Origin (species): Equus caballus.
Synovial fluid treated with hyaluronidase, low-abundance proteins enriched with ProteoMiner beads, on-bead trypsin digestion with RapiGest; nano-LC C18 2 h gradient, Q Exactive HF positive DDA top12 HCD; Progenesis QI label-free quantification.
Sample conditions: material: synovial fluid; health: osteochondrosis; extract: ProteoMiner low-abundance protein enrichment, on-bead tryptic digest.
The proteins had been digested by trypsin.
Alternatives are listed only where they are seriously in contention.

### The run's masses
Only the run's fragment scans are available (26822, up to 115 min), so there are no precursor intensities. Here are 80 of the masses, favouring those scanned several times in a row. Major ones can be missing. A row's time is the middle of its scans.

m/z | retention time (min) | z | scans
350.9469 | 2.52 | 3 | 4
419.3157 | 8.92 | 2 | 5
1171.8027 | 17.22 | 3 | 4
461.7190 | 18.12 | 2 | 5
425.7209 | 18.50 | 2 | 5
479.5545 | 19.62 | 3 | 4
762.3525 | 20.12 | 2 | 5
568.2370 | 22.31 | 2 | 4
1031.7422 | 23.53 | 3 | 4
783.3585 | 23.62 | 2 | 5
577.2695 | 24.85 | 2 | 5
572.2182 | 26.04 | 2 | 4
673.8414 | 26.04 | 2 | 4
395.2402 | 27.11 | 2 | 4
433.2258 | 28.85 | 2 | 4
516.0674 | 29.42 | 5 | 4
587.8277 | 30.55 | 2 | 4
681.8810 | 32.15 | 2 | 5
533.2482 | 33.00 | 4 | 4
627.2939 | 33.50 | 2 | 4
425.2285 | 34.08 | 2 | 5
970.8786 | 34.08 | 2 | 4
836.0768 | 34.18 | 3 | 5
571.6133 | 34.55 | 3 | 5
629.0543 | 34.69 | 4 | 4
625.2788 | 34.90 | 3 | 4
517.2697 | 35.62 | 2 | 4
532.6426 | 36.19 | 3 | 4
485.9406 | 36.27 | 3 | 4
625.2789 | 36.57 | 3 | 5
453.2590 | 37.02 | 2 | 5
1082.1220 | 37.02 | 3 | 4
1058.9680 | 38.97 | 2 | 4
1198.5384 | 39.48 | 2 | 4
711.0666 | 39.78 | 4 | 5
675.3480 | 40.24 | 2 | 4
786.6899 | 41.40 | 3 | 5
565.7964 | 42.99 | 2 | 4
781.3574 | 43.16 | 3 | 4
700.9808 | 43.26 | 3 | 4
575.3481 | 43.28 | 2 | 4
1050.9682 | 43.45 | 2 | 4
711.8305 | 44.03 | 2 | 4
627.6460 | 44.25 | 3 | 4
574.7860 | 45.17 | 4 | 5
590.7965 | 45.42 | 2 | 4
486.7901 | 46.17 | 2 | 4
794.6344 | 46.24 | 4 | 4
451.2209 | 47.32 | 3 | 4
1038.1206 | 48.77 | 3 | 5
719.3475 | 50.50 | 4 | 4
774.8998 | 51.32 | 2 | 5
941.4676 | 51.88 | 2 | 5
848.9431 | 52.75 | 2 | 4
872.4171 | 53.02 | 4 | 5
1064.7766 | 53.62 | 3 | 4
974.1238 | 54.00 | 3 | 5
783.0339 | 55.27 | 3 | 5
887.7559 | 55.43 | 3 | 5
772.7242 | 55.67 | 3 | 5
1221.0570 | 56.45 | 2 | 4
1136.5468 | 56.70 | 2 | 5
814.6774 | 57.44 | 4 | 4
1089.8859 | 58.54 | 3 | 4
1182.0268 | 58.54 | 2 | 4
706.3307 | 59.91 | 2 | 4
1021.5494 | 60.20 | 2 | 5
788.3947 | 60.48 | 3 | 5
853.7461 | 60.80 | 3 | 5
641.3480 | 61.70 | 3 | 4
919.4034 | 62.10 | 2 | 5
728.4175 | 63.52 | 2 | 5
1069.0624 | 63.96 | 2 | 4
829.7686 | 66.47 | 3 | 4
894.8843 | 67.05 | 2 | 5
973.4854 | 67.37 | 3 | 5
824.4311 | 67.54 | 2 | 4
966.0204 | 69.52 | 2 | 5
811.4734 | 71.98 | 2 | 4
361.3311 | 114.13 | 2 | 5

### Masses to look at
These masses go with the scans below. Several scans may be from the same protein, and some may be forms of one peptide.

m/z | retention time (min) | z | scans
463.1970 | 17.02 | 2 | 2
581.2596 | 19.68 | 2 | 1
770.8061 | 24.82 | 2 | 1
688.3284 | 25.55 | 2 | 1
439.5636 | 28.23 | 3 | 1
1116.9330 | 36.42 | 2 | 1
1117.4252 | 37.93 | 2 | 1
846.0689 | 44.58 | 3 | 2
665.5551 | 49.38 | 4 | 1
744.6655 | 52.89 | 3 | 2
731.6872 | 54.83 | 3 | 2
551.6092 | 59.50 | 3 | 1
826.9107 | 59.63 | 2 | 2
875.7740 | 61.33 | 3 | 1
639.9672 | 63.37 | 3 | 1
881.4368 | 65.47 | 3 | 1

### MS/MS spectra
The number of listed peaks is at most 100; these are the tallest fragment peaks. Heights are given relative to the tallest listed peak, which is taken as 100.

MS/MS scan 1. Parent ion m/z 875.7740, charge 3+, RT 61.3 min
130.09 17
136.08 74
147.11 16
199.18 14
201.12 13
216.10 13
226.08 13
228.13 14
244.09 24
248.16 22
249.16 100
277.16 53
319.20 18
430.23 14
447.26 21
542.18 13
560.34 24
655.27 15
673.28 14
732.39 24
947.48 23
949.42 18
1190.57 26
Candidate peptides: {"YILSGDGAGDLFIINENTGDIQATK": "90%"}
Source protein: Cadherin-6 (CDH6, F6X200)
Peaks accounted for:
ion	m/z
a2	249.16
Imm-Y	136.08
b2	277.16
y11	1190.57
y7	732.39
y5	560.34
internal-NE	244.09
y9	947.48
y2	248.16
y4	447.26
y3	319.20
b10	949.42
y1-NH3	130.09
y1	147.11
y4-NH3	430.23
internal-IN	228.13
internal-LS	201.12
internal-NT	216.10
internal-NE-H2O	226.08

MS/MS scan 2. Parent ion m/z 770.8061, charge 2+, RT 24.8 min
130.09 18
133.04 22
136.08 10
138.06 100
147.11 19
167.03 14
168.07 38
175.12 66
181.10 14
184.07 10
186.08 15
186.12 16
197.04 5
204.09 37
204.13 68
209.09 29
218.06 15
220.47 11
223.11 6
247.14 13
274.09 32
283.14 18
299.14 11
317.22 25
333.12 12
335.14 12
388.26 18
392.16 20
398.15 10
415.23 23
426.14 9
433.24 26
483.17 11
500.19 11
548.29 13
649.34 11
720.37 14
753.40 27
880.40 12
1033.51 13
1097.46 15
Candidate peptides: {"EPGC[+57.0215]GC[+57.0215]C[+57.0215]ATC[+57.0215]ALGK": "99%"}
Source protein: Insulin-like growth factor-binding protein 4 (IGFBP4, F7B7A1)
Peaks accounted for:
ion	m/z
y2	204.13
b2-H2O	209.09
y3	317.22
Imm-C(cam)	133.04
y1	147.11
y1-NH3	130.09
y4	388.26
y2-H2O	186.12
y10	1097.46
y7	720.37
y5	548.29
internal-C[+57.0215]AT	333.12
y8	880.40
b5-H2O	483.17
y6	649.34
b4-H2O	426.14

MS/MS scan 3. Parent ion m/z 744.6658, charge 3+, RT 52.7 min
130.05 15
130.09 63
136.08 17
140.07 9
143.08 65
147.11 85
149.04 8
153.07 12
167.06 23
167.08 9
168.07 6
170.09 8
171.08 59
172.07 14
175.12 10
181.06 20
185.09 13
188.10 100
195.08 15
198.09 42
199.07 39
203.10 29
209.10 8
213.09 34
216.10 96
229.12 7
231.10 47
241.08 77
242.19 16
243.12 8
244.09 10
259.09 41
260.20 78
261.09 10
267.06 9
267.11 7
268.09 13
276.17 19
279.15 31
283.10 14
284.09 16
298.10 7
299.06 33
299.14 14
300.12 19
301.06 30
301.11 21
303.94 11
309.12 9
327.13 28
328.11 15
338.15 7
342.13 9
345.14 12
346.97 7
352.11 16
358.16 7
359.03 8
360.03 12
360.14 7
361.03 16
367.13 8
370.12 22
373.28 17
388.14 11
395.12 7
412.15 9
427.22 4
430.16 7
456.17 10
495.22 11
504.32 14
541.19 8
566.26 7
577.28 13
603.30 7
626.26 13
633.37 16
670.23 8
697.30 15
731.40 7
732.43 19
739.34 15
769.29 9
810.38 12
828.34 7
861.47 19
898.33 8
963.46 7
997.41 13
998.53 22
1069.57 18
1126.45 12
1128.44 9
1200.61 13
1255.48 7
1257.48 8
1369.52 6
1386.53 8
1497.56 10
Candidate peptides: {"NTEEEEGNEMAHEVEMIIK": "99%"}
Source protein: Coagulation factor X (F10, F6TDH5)
Peaks accounted for:
ion	m/z
a2	188.10
b2	216.10
y1	147.11
y2	260.20
y1-NH3	130.09
b2-H2O	198.09
b2-NH3	199.07
b3-H2O	327.13
y8	998.53
internal-EEE-H2O	370.12
internal-EGN	301.11
y7	861.47
y6	732.43
y9	1069.57
y3	373.28
y2-H2O	242.19
y5	633.37
b3-NH3	328.11
y4	504.32
internal-EGN-H2O	283.10
y10	1200.61
b3	345.14
internal-HEVE	495.22
internal-EEE	388.14
b4-H2O	456.17
internal-TEE-H2O	342.13
internal-EEGN	430.16
internal-TEE	360.14
internal-AHE	338.15
internal-EVE	358.16

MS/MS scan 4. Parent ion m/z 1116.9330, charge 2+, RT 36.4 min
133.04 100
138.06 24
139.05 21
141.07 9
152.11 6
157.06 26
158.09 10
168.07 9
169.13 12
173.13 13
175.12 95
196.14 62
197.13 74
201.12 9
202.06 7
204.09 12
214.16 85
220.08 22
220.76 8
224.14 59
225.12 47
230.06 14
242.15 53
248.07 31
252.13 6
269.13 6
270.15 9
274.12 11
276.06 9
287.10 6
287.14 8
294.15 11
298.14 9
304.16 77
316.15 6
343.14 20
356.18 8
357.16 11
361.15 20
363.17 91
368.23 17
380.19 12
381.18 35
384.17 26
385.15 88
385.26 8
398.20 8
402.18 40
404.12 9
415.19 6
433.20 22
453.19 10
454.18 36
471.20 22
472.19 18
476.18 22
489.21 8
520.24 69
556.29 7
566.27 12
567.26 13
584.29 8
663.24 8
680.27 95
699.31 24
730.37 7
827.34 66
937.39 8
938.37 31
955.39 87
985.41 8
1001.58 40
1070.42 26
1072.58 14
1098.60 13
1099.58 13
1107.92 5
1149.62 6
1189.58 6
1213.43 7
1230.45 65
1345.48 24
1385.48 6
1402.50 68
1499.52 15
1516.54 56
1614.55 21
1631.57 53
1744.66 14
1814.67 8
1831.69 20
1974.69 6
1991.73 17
Candidate peptides: {"QLC[+57.0215]SLDNGDC[+57.0215]DQFC[+57.0215]SEER": "99%"}
Source protein: Coagulation factor X (F10, F6TDH5)
Peaks accounted for:
ion	m/z
Imm-C(cam)	133.04
y5	680.27
y1	175.12
b3-NH3	385.15
y7	955.39
a2	214.16
y2	304.16
y4	520.24
y11	1402.50
y6	827.34
y9	1230.45
b2-H2O	224.14
y12	1516.54
b2	242.15
y13	1631.57
b2-NH3	225.12
b3	402.18
internal-C[+57.0215]S	248.07
y7-NH3	938.37
y8	1070.42
b3-H2O	384.17
b6-H2O	699.31
y10	1345.48
b4-H2O	471.20
internal-C[+57.0215]SLD	476.18
y3	433.20
internal-C[+57.0215]S-CO	220.08
y13-NH3	1614.55
internal-LC[+57.0215]S-H2O	343.14
y15	1831.69
internal-LC[+57.0215]S	361.15
b4-NH3	472.19
y16	1991.73
y12-NH3	1499.52
internal-C[+57.0215]S-H2O	230.06
y14	1744.66
internal-SL-CO	173.13
internal-LC[+57.0215]	274.12
y1-NH3	158.09
internal-SLD-H2O	298.14
internal-C[+57.0215]DQ	404.12
internal-SL	201.12
internal-DC[+57.0215]	276.06
b5-H2O	584.29
b4	489.21
y2-NH3	287.14
y15-NH3	1814.67
b9-H2O	985.41
y5-NH3	663.24
y7-H2O	937.39
y9-NH3	1213.43
y3-H2O	415.19
y16-NH3	1974.69
internal-SLD	316.15
internal-DNG	287.10
y11-NH3	1385.48
parent-H2O++	1107.92

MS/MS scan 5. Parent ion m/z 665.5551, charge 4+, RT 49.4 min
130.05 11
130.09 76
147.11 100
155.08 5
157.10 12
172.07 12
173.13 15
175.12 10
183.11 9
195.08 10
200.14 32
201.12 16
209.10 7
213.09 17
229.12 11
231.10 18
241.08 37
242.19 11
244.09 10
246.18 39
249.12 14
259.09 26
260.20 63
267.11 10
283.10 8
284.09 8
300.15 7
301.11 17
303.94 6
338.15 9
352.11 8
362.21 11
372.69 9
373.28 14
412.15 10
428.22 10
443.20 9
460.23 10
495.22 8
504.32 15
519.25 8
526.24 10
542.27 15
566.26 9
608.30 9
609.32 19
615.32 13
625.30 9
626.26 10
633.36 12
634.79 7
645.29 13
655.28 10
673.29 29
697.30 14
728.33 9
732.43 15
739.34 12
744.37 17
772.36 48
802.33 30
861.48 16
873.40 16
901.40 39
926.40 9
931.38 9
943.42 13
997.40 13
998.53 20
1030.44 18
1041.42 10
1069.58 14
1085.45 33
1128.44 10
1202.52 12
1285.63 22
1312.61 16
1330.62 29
Against scan 3, this peptide measures about 427.22 Da heavier. The peaks in common include scan 3's y2, y3, y4, y5, y6, y7, y8 and y9. Shifted by that mass: that scan's b3 to 772.36 (b7 here).
Candidate peptides: {"VGDRNTEEEEGNEMAHEVEMIIK": "99%"}
Source protein: Coagulation factor X (F10, F6TDH5)
Peaks accounted for:
ion	m/z
y1	147.11
y1-NH3	130.09
y2	260.20
b7	772.36
b8	901.40
y8	998.53
b9	1030.44
a7	744.37
internal-EGN	301.11
a8	873.40
y7	861.48
y4	504.32
b5	542.27
y6	732.43
y3	373.28
y9	1069.58
b2	157.10
y5	633.36
y2-H2O	242.19
b4	428.22
internal-AHE	338.15
b6-H2O	625.30
internal-GDRN	443.20
internal-EGN-H2O	283.10
internal-HEVE	495.22

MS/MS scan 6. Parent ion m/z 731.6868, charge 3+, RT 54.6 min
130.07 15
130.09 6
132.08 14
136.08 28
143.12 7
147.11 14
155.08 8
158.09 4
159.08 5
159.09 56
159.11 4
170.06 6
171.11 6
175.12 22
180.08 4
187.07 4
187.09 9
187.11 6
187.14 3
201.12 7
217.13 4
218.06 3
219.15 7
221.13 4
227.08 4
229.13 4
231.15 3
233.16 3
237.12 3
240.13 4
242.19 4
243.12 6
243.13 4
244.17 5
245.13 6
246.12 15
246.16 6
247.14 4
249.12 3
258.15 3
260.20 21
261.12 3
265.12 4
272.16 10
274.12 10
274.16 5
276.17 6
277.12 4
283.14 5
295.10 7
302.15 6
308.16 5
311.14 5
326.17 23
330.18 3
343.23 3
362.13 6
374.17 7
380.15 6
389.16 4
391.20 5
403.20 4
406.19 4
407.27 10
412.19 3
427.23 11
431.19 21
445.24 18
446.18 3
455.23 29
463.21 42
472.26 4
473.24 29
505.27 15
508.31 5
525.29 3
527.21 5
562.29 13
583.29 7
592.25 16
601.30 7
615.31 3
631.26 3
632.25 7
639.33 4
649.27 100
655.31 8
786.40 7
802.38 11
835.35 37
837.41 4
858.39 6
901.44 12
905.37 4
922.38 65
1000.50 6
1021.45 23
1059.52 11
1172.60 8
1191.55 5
Candidate peptides: {"FKDTYFVTGIVSWGEGC[+57.0215]AR": "99%"}
Source protein: Coagulation factor X (F10, F6TDH5)
Peaks accounted for:
ion	m/z
y6	649.27
y8	922.38
Imm-W	159.09
y4	463.21
y7	835.35
Imm-Y	136.08
y9	1021.45
y1	175.12
y5	592.25
internal-SW-CO	246.12
b7	901.44
b9	1059.52
b6	802.38
internal-TGI	272.16
internal-SW	274.12
b5	655.31
b10	1172.60
internal-FV-CO	219.15
y6-NH3	632.25
internal-GI-CO	143.12
internal-VT	201.12
b3-NH3	374.17
internal-DTY-H2O	362.13
b2	276.17
internal-DTY	380.15
internal-GI	171.11
y2	246.16
internal-VS	187.11
internal-TG	159.08
internal-YF-CO	283.14
internal-DTYF	527.21
internal-YF	311.14
b3	391.20
y11	1191.55
internal-FV	247.14
y3-NH3	389.16
y2-NH3	229.13
y3	406.19
internal-TY	265.12
y1-NH3	158.09
internal-VS-CO	159.11
internal-GE	187.07
internal-VTG-H2O	240.13
y8-NH3	905.37
internal-TY-CO	237.12
internal-GC[+57.0215]	218.06
y4-NH3	446.18
y6-H2O	631.26
internal-VTG	258.15
internal-TYF	412.19

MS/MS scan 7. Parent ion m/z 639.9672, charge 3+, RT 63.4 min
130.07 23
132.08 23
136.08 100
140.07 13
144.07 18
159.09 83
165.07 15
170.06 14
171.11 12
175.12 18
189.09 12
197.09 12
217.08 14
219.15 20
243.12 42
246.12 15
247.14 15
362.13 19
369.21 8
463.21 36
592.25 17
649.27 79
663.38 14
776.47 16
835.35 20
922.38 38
Against scan 6, this peptide measures about 275.16 Da lighter. Shared peaks include scan 6's y1, y4, y5, y6, y7 and y8.
Candidate peptides: {"DTYFVTGIVSWGEGC[+57.0215]AR": "90%"}
Source protein: Coagulation factor X (F10, F6TDH5)
Peaks accounted for:
ion	m/z
Imm-Y	136.08
Imm-W	159.09
y6	649.27
y8	922.38
y4	463.21
y7	835.35
internal-FV-CO	219.15
b3-H2O	362.13
y1	175.12
y5	592.25
internal-FV	247.14
b2	217.08
a2	189.09
internal-GI	171.11

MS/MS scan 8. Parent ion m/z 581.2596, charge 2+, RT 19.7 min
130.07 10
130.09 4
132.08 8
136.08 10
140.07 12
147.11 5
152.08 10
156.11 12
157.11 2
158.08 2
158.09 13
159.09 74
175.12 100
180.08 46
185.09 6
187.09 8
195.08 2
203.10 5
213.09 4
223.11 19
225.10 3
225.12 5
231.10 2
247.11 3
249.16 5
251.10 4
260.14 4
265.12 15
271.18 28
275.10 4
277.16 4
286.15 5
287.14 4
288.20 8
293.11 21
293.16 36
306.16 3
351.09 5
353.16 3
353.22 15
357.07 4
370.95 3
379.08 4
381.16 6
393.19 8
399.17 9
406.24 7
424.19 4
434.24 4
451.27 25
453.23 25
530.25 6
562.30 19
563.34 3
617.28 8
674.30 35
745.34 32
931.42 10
Candidate peptides: {"ETWAGSHSMR": "99%"}
Source protein: Ig-like domain-containing protein (A0A3Q2HJE2)
Peaks accounted for:
ion	m/z
y1	175.12
Imm-W	159.09
y6	674.30
y7	745.34
y1-NH3	158.09
y8	931.42
b3-H2O	399.17
y3	393.19
y5	617.28
y4	530.25
a2	203.10
b2-H2O	213.09
y2	306.16
internal-SH	225.10
b2	231.10
y1-H2O	157.11

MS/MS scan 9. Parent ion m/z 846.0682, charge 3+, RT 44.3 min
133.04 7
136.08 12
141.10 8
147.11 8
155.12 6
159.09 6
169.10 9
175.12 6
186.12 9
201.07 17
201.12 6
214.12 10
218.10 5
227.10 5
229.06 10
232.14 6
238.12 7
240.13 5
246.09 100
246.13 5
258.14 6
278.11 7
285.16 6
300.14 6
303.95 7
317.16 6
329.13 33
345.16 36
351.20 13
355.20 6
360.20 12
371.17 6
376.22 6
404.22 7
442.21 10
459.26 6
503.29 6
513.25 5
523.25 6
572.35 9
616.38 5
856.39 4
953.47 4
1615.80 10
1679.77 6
Candidate peptides: {"MNVAPAC[+57.0215]LPEKDWAESTLM[+15.9949]TQK": "90%"}
Source protein: Coagulation factor X (F10, F6TDH5)
Peaks accounted for:
ion	m/z
b2	246.09
b3	345.16
internal-PAC[+57.0215]	329.13
b2-NH3	229.06
internal-NV	214.12
internal-PAC[+57.0215]L	442.21
y14-CH4SO	1615.80
internal-AP	169.10
internal-NV-CO	186.12
internal-AP-CO	141.10
y1	147.11
Imm-C(cam)	133.04
y2-NH3	258.14
Imm-W	159.09
a3	317.16
y4	523.25
y3	376.22
internal-NVA	285.16
internal-C[+57.0215]LP	371.17
internal-PEK	355.20
internal-PE	227.10
a2	218.10
internal-APA	240.13
b5	513.25
y8	953.47

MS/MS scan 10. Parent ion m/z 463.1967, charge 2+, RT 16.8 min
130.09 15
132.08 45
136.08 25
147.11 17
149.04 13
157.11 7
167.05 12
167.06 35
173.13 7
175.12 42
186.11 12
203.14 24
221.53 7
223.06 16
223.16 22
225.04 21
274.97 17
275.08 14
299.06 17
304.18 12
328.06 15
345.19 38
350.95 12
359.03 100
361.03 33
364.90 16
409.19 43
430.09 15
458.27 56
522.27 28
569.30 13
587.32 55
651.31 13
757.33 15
Candidate peptides: {"NC[+57.0215]ELSM[+15.9949]R": "98%"}
Source protein: Coagulation factor X (F10, F6TDH5)
Peaks accounted for:
ion	m/z
y4-CH4SO	458.27
y5-CH4SO	587.32
y3	409.19
y1	175.12
y3-CH4SO	345.19
y4	522.27
b2	275.08
y5	651.31
y1-H2O	157.11

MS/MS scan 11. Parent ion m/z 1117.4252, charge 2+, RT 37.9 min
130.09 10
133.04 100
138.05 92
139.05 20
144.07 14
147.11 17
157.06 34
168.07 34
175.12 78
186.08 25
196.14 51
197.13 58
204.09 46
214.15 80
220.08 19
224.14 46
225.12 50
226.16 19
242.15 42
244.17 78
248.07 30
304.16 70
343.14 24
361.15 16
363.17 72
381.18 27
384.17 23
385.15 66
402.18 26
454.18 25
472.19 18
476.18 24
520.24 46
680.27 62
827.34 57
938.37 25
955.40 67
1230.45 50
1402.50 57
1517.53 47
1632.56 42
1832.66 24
Compared with scan 4, this peptide measures about 0.98 Da heavier. Recurring here: that scan's y1, y2, y4, y5, y6, y7, y9 and y11. Shifted by that mass: that scan's y12 to 1517.53, y13 to 1632.56, y15 to 1832.66.
Candidate peptides: {"QLC[+57.0215]SLDN[+0.9840]GDC[+57.0215]DQFC[+57.0215]SEER": "99%"}
Source protein: Coagulation factor X (F10, F6TDH5)
Peaks accounted for:
ion	m/z
Imm-C(cam)	133.04
a2	214.15
y1	175.12
y2	304.16
y7	955.40
b3-NH3	385.15
y5	680.27
y6	827.34
y11	1402.50
y9	1230.45
b2-NH3	225.12
y12	1517.53
b2-H2O	224.14
y4	520.24
y13	1632.56
b2	242.15
internal-C[+57.0215]S	248.07
b3	402.18
y7-NH3	938.37
internal-LC[+57.0215]S-H2O	343.14
internal-C[+57.0215]SLD	476.18
y15	1832.66
b3-H2O	384.17
internal-C[+57.0215]S-CO	220.08
b4-NH3	472.19
internal-LC[+57.0215]S	361.15

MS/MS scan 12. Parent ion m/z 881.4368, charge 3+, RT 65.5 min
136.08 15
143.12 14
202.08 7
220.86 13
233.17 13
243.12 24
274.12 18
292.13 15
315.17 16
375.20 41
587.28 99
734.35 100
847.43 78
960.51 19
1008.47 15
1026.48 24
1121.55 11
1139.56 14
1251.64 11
Candidate peptides: unknown

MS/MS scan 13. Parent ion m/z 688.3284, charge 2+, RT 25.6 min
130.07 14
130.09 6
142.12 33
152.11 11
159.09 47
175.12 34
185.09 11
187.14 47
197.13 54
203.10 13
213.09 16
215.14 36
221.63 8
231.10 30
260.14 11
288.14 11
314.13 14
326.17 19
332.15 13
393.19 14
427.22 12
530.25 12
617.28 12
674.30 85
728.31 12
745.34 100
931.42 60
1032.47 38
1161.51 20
Relative to scan 8, this peptide measures about 214.14 Da heavier. Recurring here: that scan's y1, y3, y4, y5, y6, y7 and y8.
Candidate peptides: {"LTETWAGSHSMR": "99%"}
Source protein: Ig-like domain-containing protein (A0A3Q2HJE2)
Peaks accounted for:
ion	m/z
y7	745.34
y6	674.30
y8	931.42
b2-H2O	197.13
Imm-W	159.09
a2	187.14
y9	1032.47
b2	215.14
y1	175.12
internal-TE	231.10
y10	1161.51
b3-H2O	326.17
internal-TE-H2O	213.09
internal-TET-H2O	314.13
y3	393.19
internal-TET	332.15
internal-TE-CO	203.10
b4-H2O	427.22
y7-NH3	728.31
y4	530.25
y5	617.28
internal-TW	288.14
internal-TW-CO	260.14

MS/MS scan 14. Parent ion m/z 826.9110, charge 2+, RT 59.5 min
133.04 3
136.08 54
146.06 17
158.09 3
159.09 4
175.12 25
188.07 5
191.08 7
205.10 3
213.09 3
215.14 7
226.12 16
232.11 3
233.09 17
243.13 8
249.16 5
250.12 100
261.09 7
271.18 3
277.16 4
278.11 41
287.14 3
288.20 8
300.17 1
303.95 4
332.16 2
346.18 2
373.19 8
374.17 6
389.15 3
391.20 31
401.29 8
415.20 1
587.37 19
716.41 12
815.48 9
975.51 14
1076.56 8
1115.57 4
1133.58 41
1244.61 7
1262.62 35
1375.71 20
Candidate peptides: {"NYLEGTC[+57.0215]VEWLLR": "99%"}
Source protein: Ig-like domain-containing protein (A0A3Q2HJE2)
Peaks accounted for:
ion	m/z
a2	250.12
Imm-Y	136.08
y9	1133.58
b2	278.11
y10	1262.62
b3	391.20
y1	175.12
y11	1375.71
y4	587.37
y7	975.51
y5	716.41
y6	815.48
internal-LE	243.13
y8	1076.56
y2	288.20
y3	401.29
b3-H2O	373.19
b2-NH3	261.09
internal-LE-CO	215.14
y10-H2O	1244.61
b3-NH3	374.17
internal-YL-CO	249.16
internal-YL	277.16
y9-H2O	1115.57
Imm-W	159.09
y1-NH3	158.09
internal-C[+57.0215]VE	389.15
y2-NH3	271.18
Imm-C(cam)	133.04
internal-WL	300.17
internal-VEW	415.20

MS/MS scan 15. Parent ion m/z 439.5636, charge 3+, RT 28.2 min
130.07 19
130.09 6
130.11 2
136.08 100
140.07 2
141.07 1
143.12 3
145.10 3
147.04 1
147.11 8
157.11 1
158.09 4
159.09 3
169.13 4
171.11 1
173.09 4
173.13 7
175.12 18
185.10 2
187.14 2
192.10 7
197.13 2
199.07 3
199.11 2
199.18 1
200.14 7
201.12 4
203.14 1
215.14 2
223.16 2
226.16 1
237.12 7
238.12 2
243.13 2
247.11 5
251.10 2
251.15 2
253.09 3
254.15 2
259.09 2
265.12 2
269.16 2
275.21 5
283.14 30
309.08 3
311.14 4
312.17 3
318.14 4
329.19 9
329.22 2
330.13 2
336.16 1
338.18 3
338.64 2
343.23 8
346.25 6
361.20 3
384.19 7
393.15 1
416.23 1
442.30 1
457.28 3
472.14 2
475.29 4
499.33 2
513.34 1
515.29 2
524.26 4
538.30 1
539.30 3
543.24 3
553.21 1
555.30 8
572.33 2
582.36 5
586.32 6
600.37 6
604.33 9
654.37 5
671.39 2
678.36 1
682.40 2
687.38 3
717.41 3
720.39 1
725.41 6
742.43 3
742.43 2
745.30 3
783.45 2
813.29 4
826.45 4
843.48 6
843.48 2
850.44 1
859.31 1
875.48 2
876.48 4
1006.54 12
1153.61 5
Candidate peptides: {"YFYTAVSRPGR": "99%"}
Source protein: a variant or close relative of Ig-like domain-containing protein (A0A3Q2HJE2)
Peaks accounted for:
ion	m/z
Imm-Y	136.08
a2	283.14
y1	175.12
y9	1006.54
y3	329.19
y5-NH3	555.30
internal-YT-CO	237.12
y8	843.48
y7-NH3	725.41
internal-YT-H2O	247.11
y6-NH3	654.37
y10	1153.61
b2	311.14
internal-TA	173.09
internal-YTA-H2O	318.14
y1-NH3	158.09
y8-NH3	826.45
y3-NH3	312.17
internal-TA-CO	145.10
internal-AV-CO	143.12
internal-YT	265.12
y7	742.43
y5	572.33
y6	671.39
internal-YTA	336.16
y1-H2O	157.11
internal-AV	171.11
Probably co-isolated: KSLLGTLEEAKK (3+, m/z 439.60): y1 147.11, y2 275.21, b3 329.22, y3 346.25, b4 442.30, y4 475.29, b5 499.33, b6 600.37, y5 604.33, y6 717.41, y8 875.48

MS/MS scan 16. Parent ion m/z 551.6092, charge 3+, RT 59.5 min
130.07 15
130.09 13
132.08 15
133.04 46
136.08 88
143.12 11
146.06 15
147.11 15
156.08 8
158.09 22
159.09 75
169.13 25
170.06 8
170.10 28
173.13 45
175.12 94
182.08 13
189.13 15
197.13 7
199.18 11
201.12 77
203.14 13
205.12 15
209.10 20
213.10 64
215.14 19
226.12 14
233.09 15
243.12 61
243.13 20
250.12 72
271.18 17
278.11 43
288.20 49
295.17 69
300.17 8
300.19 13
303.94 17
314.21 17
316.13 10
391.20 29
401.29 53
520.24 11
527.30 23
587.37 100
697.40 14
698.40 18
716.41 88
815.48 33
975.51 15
Same neutral mass as scan 14, in a different charge state and at about the same time. The peaks in common include that scan's b3, y1, y2, y3, y4, y5, y6 and y7.
Candidate peptides: {"NYLEGTC[+57.0215]VEWLLR": "99%"}
Source protein: Ig-like domain-containing protein (A0A3Q2HJE2)
Peaks accounted for:
ion	m/z
y4	587.37
y1	175.12
y5	716.41
Imm-Y	136.08
Imm-W	159.09
a2	250.12
y3	401.29
y2	288.20
Imm-C(cam)	133.04
b2	278.11
y6	815.48
b3	391.20
y1-NH3	158.09
internal-LE	243.13
internal-LE-CO	215.14
y5-H2O	698.40
y2-NH3	271.18
y7	975.51
b4	520.24
internal-EW	316.13
internal-WL	300.17

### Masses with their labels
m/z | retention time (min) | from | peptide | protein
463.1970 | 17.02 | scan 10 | NC[+57.0215]ELSM[+15.9949]R | F10
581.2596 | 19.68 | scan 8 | ETWAGSHSMR | Ig-like domain-containing protein (A0A3Q2HJE2)
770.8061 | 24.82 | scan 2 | EPGC[+57.0215]GC[+57.0215]C[+57.0215]ATC[+57.0215]ALGK | IGFBP4
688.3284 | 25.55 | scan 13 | LTETWAGSHSMR | Ig-like domain-containing protein (A0A3Q2HJE2)
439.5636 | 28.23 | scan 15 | YFYTAVSRPGR | a variant or close relative of Ig-like domain-containing protein (A0A3Q2HJE2)
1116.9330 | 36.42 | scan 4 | QLC[+57.0215]SLDNGDC[+57.0215]DQFC[+57.0215]SEER | F10
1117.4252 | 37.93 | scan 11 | QLC[+57.0215]SLDN[+0.9840]GDC[+57.0215]DQFC[+57.0215]SEER | F10
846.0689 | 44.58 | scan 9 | MNVAPAC[+57.0215]LPEKDWAESTLM[+15.9949]TQK | F10
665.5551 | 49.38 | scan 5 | VGDRNTEEEEGNEMAHEVEMIIK | F10
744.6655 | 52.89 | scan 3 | NTEEEEGNEMAHEVEMIIK | F10
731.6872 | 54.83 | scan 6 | FKDTYFVTGIVSWGEGC[+57.0215]AR | F10
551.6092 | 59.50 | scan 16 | NYLEGTC[+57.0215]VEWLLR | Ig-like domain-containing protein (A0A3Q2HJE2)
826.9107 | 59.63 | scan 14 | NYLEGTC[+57.0215]VEWLLR | Ig-like domain-containing protein (A0A3Q2HJE2)
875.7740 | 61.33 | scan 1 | YILSGDGAGDLFIINENTGDIQATK | CDH6
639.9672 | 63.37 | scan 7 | DTYFVTGIVSWGEGC[+57.0215]AR | F10
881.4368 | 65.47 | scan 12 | unassigned | -

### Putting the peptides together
- Scans 3, 4, 5, 6, 7, 9, 10 and 11: 7 peptides of Coagulation factor X (F10, F6TDH5). These scans cover residues 120-144, 289-311, 337-358 and 428-446 of its 485 residues.
- Scans 8, 13, 14, 15 and 16: 4 peptides of Ig-like domain-containing protein (A0A3Q2HJE2) or of its close relatives.